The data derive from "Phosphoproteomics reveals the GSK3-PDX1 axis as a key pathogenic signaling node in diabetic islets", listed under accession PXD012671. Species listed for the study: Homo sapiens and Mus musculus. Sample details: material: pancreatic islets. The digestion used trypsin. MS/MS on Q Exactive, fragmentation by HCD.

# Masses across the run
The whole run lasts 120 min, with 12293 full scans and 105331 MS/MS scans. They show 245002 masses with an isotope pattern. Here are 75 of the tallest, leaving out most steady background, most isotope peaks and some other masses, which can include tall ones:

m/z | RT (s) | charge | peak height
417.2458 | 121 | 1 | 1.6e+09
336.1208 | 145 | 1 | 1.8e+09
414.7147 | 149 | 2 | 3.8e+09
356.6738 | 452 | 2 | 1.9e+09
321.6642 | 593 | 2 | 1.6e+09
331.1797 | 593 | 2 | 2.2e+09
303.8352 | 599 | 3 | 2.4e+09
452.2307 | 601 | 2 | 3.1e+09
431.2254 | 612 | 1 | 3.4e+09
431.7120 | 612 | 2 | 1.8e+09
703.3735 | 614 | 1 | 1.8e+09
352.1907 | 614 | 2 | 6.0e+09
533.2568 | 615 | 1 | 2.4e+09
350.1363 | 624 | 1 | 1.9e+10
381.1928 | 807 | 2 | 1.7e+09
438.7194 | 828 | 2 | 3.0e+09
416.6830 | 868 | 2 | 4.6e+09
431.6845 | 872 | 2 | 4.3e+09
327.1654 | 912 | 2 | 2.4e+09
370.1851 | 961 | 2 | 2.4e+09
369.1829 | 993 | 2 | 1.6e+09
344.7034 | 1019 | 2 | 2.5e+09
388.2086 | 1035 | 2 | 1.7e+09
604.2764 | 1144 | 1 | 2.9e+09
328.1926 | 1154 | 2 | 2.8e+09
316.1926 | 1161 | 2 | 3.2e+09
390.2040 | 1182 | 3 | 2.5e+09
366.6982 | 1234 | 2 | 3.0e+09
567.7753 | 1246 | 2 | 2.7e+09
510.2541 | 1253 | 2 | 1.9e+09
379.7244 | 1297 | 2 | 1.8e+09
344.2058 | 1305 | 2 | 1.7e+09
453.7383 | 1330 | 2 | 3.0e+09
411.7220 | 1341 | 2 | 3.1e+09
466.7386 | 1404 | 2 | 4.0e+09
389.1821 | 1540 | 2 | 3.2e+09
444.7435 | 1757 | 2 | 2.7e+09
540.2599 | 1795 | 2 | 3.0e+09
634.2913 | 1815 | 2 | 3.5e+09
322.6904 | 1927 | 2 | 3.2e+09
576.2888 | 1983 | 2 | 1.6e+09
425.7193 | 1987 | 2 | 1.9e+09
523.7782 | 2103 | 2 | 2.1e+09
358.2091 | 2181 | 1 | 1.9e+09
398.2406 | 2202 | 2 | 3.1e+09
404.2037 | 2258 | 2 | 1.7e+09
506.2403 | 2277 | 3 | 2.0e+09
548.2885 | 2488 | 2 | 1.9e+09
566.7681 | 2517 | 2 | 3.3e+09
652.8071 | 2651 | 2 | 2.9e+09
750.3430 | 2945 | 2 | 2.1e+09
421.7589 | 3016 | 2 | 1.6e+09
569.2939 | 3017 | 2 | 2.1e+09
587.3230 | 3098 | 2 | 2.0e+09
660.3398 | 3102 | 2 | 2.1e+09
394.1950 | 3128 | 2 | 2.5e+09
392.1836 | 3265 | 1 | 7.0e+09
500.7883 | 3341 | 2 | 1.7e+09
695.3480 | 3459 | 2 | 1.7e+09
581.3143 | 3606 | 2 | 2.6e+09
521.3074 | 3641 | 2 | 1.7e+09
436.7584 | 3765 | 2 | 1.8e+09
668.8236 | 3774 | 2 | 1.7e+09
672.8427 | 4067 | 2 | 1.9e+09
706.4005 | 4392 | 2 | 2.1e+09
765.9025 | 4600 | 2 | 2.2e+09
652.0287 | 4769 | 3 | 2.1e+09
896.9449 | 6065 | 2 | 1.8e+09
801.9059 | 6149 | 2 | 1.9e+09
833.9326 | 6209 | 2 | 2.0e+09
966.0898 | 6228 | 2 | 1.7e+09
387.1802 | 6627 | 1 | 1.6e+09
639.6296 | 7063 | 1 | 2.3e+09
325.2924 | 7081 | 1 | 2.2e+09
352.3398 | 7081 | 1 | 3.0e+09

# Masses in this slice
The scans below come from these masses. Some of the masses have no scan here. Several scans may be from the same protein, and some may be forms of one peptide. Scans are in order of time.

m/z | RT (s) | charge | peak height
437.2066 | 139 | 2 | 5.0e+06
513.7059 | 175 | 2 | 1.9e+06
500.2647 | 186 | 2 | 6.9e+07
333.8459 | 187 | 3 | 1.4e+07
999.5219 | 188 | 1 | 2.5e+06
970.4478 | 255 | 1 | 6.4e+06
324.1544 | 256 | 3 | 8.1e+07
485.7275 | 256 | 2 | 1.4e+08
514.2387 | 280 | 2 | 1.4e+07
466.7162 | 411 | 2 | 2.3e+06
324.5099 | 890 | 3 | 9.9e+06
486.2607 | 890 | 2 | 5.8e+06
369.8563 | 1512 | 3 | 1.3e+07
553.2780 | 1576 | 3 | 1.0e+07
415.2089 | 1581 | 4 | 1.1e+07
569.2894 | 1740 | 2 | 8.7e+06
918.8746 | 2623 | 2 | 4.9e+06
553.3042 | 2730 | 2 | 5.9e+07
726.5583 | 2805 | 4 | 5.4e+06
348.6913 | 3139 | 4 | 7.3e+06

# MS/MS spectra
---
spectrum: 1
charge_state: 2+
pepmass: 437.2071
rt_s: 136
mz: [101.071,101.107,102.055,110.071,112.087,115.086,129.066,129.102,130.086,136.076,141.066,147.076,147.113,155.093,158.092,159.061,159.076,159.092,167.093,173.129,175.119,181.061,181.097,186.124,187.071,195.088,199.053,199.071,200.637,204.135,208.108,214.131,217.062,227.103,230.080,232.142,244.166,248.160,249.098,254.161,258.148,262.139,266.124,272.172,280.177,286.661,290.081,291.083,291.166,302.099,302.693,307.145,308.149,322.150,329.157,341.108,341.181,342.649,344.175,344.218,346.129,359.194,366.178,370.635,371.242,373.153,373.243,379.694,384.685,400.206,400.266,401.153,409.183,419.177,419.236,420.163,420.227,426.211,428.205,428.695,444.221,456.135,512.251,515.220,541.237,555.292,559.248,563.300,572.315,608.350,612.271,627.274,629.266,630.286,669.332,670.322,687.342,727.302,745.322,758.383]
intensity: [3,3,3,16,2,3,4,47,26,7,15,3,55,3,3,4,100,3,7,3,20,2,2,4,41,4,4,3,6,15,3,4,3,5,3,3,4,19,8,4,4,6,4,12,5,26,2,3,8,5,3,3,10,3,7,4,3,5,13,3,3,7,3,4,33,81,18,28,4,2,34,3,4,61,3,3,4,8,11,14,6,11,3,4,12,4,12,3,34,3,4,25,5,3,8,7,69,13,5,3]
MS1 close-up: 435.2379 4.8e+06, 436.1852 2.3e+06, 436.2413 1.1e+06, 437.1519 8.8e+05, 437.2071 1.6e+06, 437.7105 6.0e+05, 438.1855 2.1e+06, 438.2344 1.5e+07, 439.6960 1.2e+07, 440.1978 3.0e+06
Peak annotations:
ion	m/z
y1	147.113
y2	262.139
y3	359.194
y4^2	258.148
y5	572.315
y5^2	286.661
y6	687.342
y6^2	344.175
y7	758.383
y7^2	379.694
b2	187.071
b3	302.099
b5	515.220
b6	612.271
b7	727.302
y1-H2O	129.102
y1-NH3	130.086
y3-H2O	341.181
y5-NH3	555.292
y6-H2O	669.332
y6-NH3	670.322
b4-H2O	341.108
a2	159.076
precursor-H2O^2	428.205
precursor-NH3^2	428.695
int. GR	214.131
int. RP	254.161
int. DGR	329.157
int. DGRP	426.211
K immonium	101.107
R-NH3 immonium	112.087
Assignment: DADGRPDK (0.99)
Source protein: Ubiquitin carboxyl-terminal hydrolase 15 (USP15, Q9Y4E8)

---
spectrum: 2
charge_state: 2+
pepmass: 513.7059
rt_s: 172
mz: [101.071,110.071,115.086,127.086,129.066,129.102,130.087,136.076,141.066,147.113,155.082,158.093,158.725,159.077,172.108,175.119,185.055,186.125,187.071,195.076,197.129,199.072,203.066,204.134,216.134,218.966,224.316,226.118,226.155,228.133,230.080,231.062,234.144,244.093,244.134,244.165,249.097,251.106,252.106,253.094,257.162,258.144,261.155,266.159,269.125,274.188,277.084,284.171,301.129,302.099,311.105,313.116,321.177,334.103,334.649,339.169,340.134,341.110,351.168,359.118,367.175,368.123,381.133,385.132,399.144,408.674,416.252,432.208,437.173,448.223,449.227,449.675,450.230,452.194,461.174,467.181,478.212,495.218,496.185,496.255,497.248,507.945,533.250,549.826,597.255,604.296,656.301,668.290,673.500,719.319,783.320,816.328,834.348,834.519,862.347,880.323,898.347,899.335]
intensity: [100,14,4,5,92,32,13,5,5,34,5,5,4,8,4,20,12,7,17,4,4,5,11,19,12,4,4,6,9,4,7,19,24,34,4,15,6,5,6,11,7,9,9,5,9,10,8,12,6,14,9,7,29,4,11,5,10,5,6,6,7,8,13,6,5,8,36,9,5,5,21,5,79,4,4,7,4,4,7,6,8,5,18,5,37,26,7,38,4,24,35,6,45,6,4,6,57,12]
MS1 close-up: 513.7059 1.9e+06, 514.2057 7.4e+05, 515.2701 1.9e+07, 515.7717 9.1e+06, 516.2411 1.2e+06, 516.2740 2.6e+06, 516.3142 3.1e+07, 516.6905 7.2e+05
Peak annotations:
ion	m/z
y1	147.113
y2	234.144
y3	321.177
y5	597.255
y6	668.290
y6^2	334.649
y7	783.320
y8	898.347
y8^2	449.675
b2	129.066
b3	244.093
b4	359.118
y1-H2O	129.102
y1-NH3	130.087
y2-H2O	216.134
y4-H2O	432.208
y6-CH4SO	604.296
y7-CH4SO	719.319
y8-CH4SO	834.348
b4-H2O	341.110
a2	101.071
int. AD-CO	159.077
int. AD	187.071
int. DD-CO	203.066
int. DD	231.062
int. M[+15.9949]E	277.084
int. ADD	302.099
Assignment: GADDAM[+15.9949]ESSK (0.99)
Source protein: Atlastin-3 (ATL3, Q6DD88)

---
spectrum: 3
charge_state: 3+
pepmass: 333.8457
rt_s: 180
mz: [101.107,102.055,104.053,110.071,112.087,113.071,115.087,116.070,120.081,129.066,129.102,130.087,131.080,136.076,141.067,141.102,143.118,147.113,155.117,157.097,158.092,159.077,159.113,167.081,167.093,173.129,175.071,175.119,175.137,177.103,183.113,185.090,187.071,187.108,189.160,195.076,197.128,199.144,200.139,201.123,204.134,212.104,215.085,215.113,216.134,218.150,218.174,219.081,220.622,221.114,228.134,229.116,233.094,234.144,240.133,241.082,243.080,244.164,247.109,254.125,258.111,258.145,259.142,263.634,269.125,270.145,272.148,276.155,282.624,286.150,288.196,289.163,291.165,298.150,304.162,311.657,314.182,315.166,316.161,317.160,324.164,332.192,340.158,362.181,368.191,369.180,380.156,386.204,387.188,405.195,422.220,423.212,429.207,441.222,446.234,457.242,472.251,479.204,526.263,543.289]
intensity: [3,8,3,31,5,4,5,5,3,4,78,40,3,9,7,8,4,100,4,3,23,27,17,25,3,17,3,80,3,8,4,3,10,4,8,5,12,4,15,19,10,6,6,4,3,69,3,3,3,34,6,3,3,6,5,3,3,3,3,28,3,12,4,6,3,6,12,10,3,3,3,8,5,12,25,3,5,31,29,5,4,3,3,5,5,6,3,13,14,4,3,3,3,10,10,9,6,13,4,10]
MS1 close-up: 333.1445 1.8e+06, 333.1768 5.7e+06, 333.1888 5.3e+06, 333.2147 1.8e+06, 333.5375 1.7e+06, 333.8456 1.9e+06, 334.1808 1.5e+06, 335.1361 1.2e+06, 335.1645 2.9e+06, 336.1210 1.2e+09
Peak annotations:
ion	m/z
y1	147.113
y2	204.134
y3	332.192
y4	446.234
y5	543.289
y5^2	272.148
b2	200.139
b4	386.204
b5	457.242
y1-H2O	129.102
y1-NH3	130.087
y2-NH3	187.108
y3-H2O	314.182
y3-NH3	315.166
y4-NH3	429.207
y5-NH3	526.263
y5-NH3^2	263.634
b2-NH3	183.113
b4-H2O	368.191
b4-NH3	369.180
b4-NH3^2	185.090
a1	101.107
E immonium	102.055
Assignment: KAEGAPNQGK (0.99)
Source protein: Ribosome-binding protein 1 (Rrbp1, Q99PL5, Mus musculus)

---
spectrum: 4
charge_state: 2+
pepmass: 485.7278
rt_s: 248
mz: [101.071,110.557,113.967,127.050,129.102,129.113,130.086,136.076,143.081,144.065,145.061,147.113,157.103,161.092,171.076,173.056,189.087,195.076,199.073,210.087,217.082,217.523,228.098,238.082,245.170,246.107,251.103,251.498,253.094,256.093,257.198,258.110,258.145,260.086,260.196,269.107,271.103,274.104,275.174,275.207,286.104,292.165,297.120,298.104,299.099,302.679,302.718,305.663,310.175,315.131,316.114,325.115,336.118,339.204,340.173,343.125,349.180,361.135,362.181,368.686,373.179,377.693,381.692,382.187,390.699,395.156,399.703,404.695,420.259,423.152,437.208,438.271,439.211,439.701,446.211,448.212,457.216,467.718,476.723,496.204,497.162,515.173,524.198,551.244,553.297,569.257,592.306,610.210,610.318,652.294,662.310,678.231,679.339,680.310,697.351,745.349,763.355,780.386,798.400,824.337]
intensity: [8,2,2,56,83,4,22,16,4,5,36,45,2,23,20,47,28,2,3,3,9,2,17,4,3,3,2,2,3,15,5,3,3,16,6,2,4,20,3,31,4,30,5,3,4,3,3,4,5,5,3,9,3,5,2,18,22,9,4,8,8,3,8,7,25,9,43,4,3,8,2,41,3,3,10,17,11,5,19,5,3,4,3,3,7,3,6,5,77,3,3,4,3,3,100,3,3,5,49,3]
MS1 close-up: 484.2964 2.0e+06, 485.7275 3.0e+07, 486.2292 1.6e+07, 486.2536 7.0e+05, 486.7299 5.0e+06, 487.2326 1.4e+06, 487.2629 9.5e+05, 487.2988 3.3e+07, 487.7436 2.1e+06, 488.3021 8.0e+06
Peak annotations:
ion	m/z
y1	147.113
y2	275.207
y3	438.271
y4	553.297
y5	610.318
y5^2	305.663
y6	697.351
y6^2	349.180
y7	798.400
y7^2	399.703
y8^2	457.216
b2	173.056
b3	274.104
b4	361.135
b8	824.337
y1-H2O	129.102
y1-NH3	130.086
y2-H2O	257.198
y3-H2O	420.259
y5-H2O	592.306
y6-H2O	679.339
y6-H2O^2	340.173
y7-H2O	780.386
y7-H2O^2	390.699
y8-H2O^2	448.212
b3-H2O	256.093
b4-H2O	343.125
b6-H2O	515.173
b7-H2O	678.231
a2	145.061
a3	246.107
precursor-H2O^2	476.723
int. TS-CO	161.092
int. TS-H2O	171.076
int. TS	189.087
int. DT-H2O	199.073
int. DT	217.082
int. SGD	260.086
int. YK	292.165
int. GDY	336.118
int. SGDY	423.152
Y immonium	136.076
Assignment: GDTSGDYKK (0.99)
Source protein: Annexin A5 (ANXA5, P08758)

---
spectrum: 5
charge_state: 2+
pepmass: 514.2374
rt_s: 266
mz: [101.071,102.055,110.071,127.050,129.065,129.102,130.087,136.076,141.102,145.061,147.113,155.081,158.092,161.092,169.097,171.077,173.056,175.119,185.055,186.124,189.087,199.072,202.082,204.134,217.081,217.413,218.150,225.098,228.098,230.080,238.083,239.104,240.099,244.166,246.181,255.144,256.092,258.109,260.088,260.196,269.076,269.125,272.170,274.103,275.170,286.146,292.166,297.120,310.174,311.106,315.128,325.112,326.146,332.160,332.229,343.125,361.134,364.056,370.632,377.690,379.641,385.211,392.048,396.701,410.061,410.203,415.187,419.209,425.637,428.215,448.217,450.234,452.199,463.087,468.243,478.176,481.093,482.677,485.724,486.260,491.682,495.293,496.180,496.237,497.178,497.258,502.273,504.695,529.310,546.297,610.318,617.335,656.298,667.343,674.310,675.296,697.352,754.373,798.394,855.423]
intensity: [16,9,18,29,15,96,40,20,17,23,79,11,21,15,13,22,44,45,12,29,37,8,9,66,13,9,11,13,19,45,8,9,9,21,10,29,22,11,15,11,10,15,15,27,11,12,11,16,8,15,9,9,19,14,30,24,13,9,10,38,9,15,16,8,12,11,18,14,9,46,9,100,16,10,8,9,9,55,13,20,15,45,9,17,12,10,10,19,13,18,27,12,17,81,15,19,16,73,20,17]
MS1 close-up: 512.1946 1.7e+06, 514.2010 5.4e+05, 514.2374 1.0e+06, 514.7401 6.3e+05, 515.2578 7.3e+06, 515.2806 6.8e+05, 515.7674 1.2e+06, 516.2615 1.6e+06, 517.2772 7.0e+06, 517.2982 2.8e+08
Against scan 4, this peptide measures about 57.02 Da heavier. Shared peaks include that scan's b2, b3, b4 and y1. Shifted by that mass: that scan's y2 to 332.229, y3 to 495.293, y4 to 610.318, y5 to 667.343, y6 to 754.373.
Peak annotations:
ion	m/z
y1	147.113
y2	332.229
y3	495.293
y4	610.318
y5	667.343
y6	754.373
y6^2	377.690
y7	855.423
y7^2	428.215
y8^2	485.724
b2	173.056
b3	274.103
b4	361.134
y1-H2O	129.102
y1-NH3	130.087
y7-H2O^2	419.209
b3-H2O	256.092
b4-H2O	343.125
a2	145.061
int. SGD	260.088
Y immonium	136.076
Assignment: GDTSGDYK[+57.0215]K (0.75)
Source protein: Annexin A5 (ANXA5, P08758), if the peptide is right

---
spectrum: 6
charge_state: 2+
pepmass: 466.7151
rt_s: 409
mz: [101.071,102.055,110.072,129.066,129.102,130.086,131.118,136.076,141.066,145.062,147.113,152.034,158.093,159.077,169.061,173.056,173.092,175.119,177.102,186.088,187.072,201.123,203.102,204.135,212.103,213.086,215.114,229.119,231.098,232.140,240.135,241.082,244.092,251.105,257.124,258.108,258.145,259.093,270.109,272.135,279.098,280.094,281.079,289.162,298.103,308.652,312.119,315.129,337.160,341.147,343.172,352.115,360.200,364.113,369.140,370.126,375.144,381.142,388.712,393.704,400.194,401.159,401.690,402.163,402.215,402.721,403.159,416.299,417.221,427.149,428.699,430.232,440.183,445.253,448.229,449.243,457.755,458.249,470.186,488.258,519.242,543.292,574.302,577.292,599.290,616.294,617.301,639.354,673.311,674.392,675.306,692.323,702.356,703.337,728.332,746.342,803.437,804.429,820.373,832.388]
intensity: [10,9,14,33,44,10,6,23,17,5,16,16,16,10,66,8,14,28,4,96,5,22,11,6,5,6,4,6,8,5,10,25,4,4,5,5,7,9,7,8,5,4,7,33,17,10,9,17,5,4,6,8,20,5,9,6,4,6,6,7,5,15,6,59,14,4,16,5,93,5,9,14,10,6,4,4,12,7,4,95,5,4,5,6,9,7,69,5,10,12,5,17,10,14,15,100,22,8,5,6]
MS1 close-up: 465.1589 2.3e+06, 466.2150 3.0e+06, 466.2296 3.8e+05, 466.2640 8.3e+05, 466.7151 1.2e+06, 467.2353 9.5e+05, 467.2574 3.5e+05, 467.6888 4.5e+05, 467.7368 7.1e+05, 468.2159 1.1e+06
Peak annotations:
ion	m/z
y1	175.119
y2	289.162
y3	417.221
b2	187.072
b3	244.092
b4	315.129
b5	402.163
y1-NH3	158.093
y2-NH3	272.135
y3-NH3	400.194
b2-H2O	169.061
a2	159.077
int. EGA	258.108
Q immonium	101.071
E immonium	102.055
Assignment: GEGASNQNR (0.90)
Source protein: Ribosome-binding protein 1 (Rrbp1, Q99PL5, Mus musculus)
Apparently also in the isolation window: GQEEAGAGGR, 2+, precursor 466.22. Ions: b2 186.088, y2 232.140, y4 360.200, y6 488.258, y7 617.301, y8 746.342

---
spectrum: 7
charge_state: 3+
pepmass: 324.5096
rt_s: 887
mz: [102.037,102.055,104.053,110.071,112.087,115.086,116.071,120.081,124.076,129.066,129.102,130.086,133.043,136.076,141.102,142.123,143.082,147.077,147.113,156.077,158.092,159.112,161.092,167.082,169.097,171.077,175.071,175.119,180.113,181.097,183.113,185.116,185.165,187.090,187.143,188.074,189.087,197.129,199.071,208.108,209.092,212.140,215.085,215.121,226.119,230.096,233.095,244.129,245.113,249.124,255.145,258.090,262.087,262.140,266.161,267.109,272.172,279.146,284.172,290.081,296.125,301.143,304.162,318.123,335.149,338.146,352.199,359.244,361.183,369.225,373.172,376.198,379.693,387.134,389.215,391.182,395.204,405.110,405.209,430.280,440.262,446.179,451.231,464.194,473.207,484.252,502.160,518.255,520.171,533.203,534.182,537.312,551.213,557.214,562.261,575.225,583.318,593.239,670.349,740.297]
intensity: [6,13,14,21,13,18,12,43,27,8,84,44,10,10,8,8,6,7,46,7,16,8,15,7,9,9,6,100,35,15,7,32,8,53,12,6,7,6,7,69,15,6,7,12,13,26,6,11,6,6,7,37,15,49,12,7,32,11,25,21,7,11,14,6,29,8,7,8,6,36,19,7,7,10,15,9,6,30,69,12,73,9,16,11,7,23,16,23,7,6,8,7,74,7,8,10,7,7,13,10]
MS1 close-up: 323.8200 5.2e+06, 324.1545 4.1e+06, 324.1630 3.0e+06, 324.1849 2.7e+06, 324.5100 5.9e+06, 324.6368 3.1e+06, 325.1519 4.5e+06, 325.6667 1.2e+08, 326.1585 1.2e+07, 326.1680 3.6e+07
Peak annotations:
ion	m/z
y1	147.113
y2	284.172
y4	484.252
y5	583.318
y6	670.349
y1-H2O	129.102
y1-NH3	130.086
y2-H2O	266.161
y3-H2O	395.204
b2-H2O	197.129
a2	187.143
E immonium	102.055
H immonium	110.071
Assignment: LTSSVAEHK (0.90)
Source protein: Supervillin (SVIL, O95425)

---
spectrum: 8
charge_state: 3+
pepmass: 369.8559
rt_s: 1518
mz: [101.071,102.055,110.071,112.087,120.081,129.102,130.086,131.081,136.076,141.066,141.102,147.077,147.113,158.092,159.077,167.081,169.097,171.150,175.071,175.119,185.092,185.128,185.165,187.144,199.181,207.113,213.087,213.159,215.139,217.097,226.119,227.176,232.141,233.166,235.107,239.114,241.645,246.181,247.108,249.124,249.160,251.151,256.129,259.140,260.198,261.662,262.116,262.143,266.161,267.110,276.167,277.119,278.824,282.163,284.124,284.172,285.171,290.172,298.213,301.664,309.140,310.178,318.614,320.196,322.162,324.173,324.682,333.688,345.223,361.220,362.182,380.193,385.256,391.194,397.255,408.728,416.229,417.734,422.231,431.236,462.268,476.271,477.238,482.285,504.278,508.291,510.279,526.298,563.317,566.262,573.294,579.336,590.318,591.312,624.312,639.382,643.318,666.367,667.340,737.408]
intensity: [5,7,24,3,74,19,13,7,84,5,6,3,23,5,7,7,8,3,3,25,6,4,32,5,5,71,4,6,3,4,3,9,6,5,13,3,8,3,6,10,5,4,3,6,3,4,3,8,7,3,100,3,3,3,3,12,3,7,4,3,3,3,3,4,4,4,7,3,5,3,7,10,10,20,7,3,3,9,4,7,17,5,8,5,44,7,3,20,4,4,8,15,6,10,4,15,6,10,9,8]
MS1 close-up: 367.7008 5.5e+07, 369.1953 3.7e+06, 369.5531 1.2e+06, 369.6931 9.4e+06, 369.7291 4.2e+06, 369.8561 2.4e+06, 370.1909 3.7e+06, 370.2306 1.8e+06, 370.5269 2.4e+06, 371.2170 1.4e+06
Peak annotations:
ion	m/z
y1	175.119
y2	232.141
y3	345.223
y4	482.285
y4^2	241.645
y5	579.336
y5^2	290.172
y6	666.367
y6^2	333.688
y7	737.408
y8^2	417.734
y8^3	278.824
b2	159.077
y1-NH3	158.092
y6-H2O^2	324.682
y8-H2O^2	408.728
b2-H2O	141.066
a2	131.081
H immonium	110.071
R-NH3 immonium	112.087
Assignment: ASDPASPHIGR (0.99)
Source protein: Supervillin (SVIL, O95425)

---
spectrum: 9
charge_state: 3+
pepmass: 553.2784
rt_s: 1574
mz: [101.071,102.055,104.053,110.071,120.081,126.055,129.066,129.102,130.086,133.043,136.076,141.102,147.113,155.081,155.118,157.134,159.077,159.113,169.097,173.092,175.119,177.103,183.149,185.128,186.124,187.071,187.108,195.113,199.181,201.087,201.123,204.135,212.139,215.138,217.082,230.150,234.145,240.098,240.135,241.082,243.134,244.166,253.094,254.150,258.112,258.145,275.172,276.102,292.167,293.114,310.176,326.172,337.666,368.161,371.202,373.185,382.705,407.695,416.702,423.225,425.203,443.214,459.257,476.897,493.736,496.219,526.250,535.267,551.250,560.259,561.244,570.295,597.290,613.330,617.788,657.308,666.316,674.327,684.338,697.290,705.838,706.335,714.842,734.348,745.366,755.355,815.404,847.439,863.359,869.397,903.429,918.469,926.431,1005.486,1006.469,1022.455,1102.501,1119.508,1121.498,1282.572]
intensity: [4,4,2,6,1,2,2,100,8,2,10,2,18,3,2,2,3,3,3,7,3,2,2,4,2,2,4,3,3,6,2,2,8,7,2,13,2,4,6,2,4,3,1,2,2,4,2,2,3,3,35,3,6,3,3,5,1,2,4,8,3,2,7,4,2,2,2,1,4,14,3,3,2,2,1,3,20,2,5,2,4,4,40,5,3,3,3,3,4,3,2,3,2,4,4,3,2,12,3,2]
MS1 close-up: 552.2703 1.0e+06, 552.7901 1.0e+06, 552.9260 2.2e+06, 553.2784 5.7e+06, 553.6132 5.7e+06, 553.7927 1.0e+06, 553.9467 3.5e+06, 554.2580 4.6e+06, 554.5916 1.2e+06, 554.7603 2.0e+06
Peak annotations:
ion	m/z
y1	147.113
y2	310.176
y3	425.203
y4	526.250
y5	597.290
y7	755.355
y8	869.397
y9	1006.469
y10	1121.498
y10^2	561.244
y11^2	617.788
y12^2	666.316
y13^2	714.842
y13^3	476.897
b2	230.150
y1-H2O	129.102
y1-NH3	130.086
y2-H2O	292.167
y12-H2O^2	657.308
y13-H2O^2	705.838
y13-NH3^2	706.335
b2-H2O	212.139
int. PLD	326.172
int. PPLD	423.225
int. PPLDHN	674.327
H immonium	110.071
Y immonium	136.076
Assignment: TKPPLDHNASATDYK (0.99)
Source protein: Supervillin (SVIL, O95425)

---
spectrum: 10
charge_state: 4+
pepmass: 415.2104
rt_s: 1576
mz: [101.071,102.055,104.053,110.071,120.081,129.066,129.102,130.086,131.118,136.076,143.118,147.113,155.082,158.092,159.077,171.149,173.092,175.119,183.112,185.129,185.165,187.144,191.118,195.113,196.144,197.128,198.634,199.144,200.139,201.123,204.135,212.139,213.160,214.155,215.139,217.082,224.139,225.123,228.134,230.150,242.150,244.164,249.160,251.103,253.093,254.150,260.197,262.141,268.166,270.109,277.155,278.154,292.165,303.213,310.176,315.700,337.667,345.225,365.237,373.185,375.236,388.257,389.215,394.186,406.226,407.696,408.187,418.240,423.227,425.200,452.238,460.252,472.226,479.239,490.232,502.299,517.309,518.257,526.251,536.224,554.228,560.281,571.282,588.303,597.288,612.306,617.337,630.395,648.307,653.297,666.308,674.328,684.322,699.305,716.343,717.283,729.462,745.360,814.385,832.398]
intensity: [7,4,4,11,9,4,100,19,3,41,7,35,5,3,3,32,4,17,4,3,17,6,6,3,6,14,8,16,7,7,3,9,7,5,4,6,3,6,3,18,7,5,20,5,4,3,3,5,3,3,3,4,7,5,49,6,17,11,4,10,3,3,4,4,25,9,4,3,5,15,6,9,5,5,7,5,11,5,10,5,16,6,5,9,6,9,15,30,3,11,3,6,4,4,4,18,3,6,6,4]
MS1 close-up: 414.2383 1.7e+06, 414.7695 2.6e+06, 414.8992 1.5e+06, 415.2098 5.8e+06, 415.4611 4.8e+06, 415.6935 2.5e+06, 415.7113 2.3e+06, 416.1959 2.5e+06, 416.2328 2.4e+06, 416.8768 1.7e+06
The same neutral mass as scan 9, at another charge and at about the same time. Shared peaks include that scan's b2, y1, y2, y3, y4 and y5.
Peak annotations:
ion	m/z
y1	147.113
y2	310.176
y3	425.200
y4	526.251
y5	597.288
y6	684.322
b2	230.150
b8^2	452.238
y1-H2O	129.102
y1-NH3	130.086
y2-H2O	292.165
b2-H2O	212.139
b9-NH3^2	479.239
int. PPLD	423.227
int. PPLDH	560.281
int. PLDHNA	648.307
int. PPLDHN	674.328
H immonium	110.071
Y immonium	136.076
Assignment: TKPPLDHNASATDYK (0.99)
Source protein: Supervillin (SVIL, O95425)

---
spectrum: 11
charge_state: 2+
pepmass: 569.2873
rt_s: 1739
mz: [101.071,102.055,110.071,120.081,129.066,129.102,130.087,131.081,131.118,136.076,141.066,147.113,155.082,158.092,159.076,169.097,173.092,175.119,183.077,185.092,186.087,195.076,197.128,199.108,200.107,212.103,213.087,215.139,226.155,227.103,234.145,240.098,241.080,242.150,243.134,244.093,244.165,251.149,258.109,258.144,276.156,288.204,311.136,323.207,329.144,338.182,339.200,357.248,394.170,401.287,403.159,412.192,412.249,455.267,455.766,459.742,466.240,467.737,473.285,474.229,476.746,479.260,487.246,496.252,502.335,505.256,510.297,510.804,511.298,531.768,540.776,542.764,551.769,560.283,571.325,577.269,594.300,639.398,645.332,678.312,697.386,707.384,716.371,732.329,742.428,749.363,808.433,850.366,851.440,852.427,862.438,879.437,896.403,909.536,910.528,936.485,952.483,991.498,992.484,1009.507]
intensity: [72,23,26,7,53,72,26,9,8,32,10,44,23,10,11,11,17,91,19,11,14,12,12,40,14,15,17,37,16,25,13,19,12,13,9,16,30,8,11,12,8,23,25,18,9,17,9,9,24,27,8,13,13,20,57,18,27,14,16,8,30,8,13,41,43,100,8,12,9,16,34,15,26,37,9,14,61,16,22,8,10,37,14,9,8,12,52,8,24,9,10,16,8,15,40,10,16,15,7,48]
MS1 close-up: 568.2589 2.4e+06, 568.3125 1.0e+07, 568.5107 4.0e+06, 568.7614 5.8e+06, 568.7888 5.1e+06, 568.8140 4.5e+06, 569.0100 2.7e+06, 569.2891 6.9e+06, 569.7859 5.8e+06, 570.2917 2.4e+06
Peak annotations:
ion	m/z
y1	175.119
y2	288.204
y3	401.287
y4	502.335
y5	639.398
y7	851.440
y8	952.483
y8^2	476.746
y9	1009.507
y9^2	505.256
y10^2	540.776
b2	129.066
b3	186.087
b9	850.366
y8-H2O^2	467.737
y9-H2O	991.498
y9-NH3	992.484
y9-H2O^2	496.252
y10-H2O^2	531.768
a2	101.071
a3	158.092
precursor-H2O^2	560.283
H immonium	110.071
Assignment: GAGTD[-18.0106]DHTLIR (0.45) or GAGTDD[-18.0106]HTLIR (0.45)
Source protein: Annexin A5 (ANXA5, P08758)

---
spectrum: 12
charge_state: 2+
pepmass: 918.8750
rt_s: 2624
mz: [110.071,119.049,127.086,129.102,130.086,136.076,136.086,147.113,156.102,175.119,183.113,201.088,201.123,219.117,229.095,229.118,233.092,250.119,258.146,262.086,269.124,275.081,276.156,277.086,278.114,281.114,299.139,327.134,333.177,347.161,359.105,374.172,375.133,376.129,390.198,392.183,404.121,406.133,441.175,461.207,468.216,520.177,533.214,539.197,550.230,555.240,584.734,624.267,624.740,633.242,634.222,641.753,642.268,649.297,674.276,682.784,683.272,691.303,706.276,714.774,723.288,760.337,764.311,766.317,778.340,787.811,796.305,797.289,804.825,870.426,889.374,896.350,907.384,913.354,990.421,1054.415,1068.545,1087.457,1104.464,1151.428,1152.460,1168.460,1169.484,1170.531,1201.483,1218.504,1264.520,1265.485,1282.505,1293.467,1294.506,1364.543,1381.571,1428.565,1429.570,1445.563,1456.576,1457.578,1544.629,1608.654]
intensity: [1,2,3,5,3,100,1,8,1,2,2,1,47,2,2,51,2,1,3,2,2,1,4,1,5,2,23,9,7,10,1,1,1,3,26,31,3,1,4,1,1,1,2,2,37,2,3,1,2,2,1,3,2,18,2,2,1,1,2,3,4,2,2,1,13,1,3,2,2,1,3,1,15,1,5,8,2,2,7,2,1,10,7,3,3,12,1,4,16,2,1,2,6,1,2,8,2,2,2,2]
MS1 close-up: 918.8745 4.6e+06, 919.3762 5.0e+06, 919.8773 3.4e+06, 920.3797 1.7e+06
Peak annotations:
ion	m/z
y1	147.113
y2	276.156
y3	333.177
y4	390.198
y5	550.230
y6	649.297
y7	778.340
y8	907.384
y9	1054.415
y10	1168.460
y10^2	584.734
y11	1282.505
y11^2	641.753
y12	1445.563
y12^2	723.288
y13^2	804.825
b2	229.118
b3	392.183
b4	555.240
y1-H2O	129.102
y1-NH3	130.086
y2-H2O	258.146
y7-H2O	760.337
y8-H2O	889.374
y9-CH4SO	990.421
y10-CH4SO	1104.464
y10-NH3	1151.428
y11-CH4SO	1218.504
y11-NH3	1265.485
y11-NH3^2	633.242
y12-CH4SO	1381.571
y12-NH3^2	714.774
y13-CH4SO	1544.629
y13-NH3^2	796.305
b3-H2O	374.172
a2	201.123
int. NN	229.095
int. YN-CO	250.119
int. NM[+15.9949]	262.086
int. C[+57.0215]GG	275.081
int. M[+15.9949]E	277.086
int. YN	278.114
int. YY-CO	299.139
int. YY	327.134
int. NNM[+15.9949]	376.129
int. C[+57.0215]GGE	404.121
int. YYN	441.175
Y immonium	136.076
Assignment: DIYYNNM[+15.9949]EEVC[+57.0215]GGEK (0.99)
Source protein: Atlastin-3 (ATL3, Q6DD88)

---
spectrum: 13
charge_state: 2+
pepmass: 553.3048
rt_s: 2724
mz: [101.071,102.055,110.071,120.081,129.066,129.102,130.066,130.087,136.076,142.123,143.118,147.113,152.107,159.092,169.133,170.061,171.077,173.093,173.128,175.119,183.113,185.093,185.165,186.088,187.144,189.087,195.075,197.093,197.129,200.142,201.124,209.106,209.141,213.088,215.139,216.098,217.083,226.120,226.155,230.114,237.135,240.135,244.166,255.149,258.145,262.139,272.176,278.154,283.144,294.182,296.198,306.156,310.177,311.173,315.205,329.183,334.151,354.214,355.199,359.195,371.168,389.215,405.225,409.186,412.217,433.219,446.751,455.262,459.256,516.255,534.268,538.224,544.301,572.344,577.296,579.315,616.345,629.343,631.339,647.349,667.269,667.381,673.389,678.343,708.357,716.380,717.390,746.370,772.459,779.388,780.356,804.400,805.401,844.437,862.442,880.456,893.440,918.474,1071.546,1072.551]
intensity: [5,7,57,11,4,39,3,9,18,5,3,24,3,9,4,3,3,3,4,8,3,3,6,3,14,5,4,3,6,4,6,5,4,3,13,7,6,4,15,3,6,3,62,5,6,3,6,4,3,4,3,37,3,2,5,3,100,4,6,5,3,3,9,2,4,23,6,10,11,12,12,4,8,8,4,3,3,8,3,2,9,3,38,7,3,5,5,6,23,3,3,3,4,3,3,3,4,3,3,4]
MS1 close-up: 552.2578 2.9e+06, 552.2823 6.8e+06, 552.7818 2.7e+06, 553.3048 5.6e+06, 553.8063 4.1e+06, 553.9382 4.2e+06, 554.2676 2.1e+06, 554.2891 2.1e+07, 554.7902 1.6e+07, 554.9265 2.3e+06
Peak annotations:
ion	m/z
y1	147.113
y6^2	359.195
b3	389.215
b5	616.345
b6	717.390
y1-H2O	129.102
y1-NH3	130.087
y2-NH3	258.145
precursor-H2O^2	544.301
Q immonium	101.071
Assignment: KIM[+15.9949]QVTNQK (0.90)
Source protein: Dynein axonemal heavy chain 8 (DNAH8, Q96JB1)

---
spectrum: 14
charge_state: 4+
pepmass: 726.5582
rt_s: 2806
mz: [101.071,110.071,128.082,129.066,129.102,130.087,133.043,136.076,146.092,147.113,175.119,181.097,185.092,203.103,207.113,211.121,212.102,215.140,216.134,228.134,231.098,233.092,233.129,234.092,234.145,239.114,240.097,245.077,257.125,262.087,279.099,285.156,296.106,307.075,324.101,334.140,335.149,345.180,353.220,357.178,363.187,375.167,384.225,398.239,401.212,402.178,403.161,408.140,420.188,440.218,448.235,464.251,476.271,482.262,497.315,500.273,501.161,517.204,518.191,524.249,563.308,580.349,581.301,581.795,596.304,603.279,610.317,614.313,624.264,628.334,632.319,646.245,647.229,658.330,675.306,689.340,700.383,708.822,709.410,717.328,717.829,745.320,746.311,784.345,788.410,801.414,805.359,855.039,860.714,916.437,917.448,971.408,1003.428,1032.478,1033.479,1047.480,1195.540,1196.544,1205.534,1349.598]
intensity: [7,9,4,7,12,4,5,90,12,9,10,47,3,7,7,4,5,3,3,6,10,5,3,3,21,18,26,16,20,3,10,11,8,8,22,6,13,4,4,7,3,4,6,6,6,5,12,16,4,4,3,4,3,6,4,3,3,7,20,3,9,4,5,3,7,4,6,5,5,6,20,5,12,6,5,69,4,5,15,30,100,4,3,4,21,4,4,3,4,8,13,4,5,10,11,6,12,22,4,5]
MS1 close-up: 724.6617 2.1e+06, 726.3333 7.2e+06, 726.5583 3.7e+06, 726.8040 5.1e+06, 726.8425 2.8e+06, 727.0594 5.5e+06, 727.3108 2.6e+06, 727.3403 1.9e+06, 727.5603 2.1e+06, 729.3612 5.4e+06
Peak annotations:
ion	m/z
y1	147.113
y2	234.145
y3	363.187
y4	476.271
y5	563.308
y7	801.414
y7^2	401.212
y8	916.437
y9	1047.480
y9^2	524.249
y11	1205.534
y11^2	603.279
y13	1349.598
y13^2	675.306
y15^2	805.359
y19^2	1003.428
y25^3	860.714
b2	324.101
y1-H2O	129.102
y1-NH3	130.087
y2-H2O	216.134
y3-H2O	345.180
a2	296.106
H immonium	110.071
C(cam) immonium	133.043
Y immonium	136.076
Assignment: YC[+57.0215]TETSGVHGDSPYGSGTMDTHSLESK (0.99)
Source protein: Supervillin (SVIL, O95425)

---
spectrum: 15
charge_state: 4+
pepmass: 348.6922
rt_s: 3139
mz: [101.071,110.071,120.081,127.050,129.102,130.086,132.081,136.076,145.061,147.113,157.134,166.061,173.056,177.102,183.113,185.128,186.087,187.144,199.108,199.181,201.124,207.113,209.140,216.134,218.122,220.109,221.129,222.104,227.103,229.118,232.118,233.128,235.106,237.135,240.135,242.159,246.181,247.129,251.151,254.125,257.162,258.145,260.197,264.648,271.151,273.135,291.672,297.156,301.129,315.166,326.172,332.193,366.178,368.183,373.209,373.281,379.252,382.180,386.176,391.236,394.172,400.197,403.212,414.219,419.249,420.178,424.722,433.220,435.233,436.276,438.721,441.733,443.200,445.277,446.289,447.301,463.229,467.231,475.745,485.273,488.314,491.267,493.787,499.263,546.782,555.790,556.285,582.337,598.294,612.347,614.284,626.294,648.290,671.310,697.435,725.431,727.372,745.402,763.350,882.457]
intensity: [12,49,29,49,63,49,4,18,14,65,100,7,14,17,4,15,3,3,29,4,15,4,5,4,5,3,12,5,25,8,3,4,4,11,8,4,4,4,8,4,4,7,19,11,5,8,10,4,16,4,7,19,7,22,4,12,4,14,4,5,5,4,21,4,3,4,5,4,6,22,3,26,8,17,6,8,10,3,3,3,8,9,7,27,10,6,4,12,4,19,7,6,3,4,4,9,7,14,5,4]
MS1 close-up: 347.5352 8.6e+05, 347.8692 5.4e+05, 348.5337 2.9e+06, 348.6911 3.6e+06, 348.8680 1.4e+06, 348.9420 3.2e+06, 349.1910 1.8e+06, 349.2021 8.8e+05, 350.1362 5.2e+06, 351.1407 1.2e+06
Peak annotations:
ion	m/z
y1	147.113
y3	332.193
y4	445.277
y5	582.337
y5^2	291.672
y6	745.402
y7	882.457
y7^2	441.733
y8^2	491.267
y9^2	555.790
y10^3	403.212
b2	185.128
y1-H2O	129.102
y1-NH3	130.086
y2-H2O	257.162
y2-NH3	258.145
y3-NH3	315.166
y7-NH3^2	433.220
y9-H2O^2	546.782
a2	157.134
int. PEV	326.172
int. EVH	366.178
int. VHY	400.197
int. PEVH	463.229
int. PEVHY	626.294
int. PEVHYH	763.350
Q immonium	101.071
H immonium	110.071
Y immonium	136.076
Assignment: ALPEVHYHLGQK (0.99)
Source protein: Galactose-1-phosphate uridylyltransferase (GALT, P07902)
Apparently also in the isolation window: GDNRLDLLK, 3+, precursor 348.53. Ions: b2 173.056, y2 260.197, y3 373.281, b4 443.200, b5 556.285, b6 671.310

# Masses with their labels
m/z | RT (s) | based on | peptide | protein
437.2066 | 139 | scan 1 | DADGRPDK | USP15
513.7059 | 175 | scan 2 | GADDAM[+15.9949]ESSK | ATL3
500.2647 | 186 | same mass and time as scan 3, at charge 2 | KAEGAPNQGK | Rrbp1
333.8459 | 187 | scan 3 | KAEGAPNQGK | Rrbp1
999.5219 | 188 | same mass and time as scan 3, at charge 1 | KAEGAPNQGK | Rrbp1
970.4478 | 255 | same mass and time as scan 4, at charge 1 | GDTSGDYKK | ANXA5
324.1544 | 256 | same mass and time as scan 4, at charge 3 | GDTSGDYKK | ANXA5
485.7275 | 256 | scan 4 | GDTSGDYKK | ANXA5
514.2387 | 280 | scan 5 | GDTSGDYK[+57.0215]K (uncertain) | ANXA5, if the peptide is right
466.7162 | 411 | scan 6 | GEGASNQNR | Rrbp1
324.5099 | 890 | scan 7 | LTSSVAEHK | SVIL
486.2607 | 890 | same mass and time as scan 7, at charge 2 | LTSSVAEHK | SVIL
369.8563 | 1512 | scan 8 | ASDPASPHIGR | SVIL
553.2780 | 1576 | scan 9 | TKPPLDHNASATDYK | SVIL
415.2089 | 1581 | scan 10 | TKPPLDHNASATDYK | SVIL
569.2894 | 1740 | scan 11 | GAGTD[-18.0106]DHTLIR (site uncertain) | ANXA5
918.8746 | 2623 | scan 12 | DIYYNNM[+15.9949]EEVC[+57.0215]GGEK | ATL3
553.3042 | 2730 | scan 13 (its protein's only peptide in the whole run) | KIM[+15.9949]QVTNQK | DNAH8 (rests on one peptide)
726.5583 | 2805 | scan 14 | YC[+57.0215]TETSGVHGDSPYGSGTMDTHSLESK | SVIL
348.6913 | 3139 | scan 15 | ALPEVHYHLGQK | GALT

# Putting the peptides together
- Scans 2 and 12: 2 peptides of Atlastin-3 (ATL3, Q6DD88). These scans cover residues 14-23 and 361-375 of its 541 residues.
- Scans 3 and 6: 2 peptides of Ribosome-binding protein 1 (Rrbp1, Q99PL5, Mus musculus). These scans cover residues 733-741 and 772-781 of its 1605 residues.
- Scans 4 and 11: 2 peptides of Annexin A5 (ANXA5, P08758). These scans cover residues 261-271 and 302-310 of its 320 residues. Scan 5 may belong here too.
- Scans 7, 8, 9, 10 and 14: 4 peptides of Supervillin (SVIL, O95425). These scans cover residues 45-55, 75-101, 896-910 and 1341-1349 of its 2214 residues.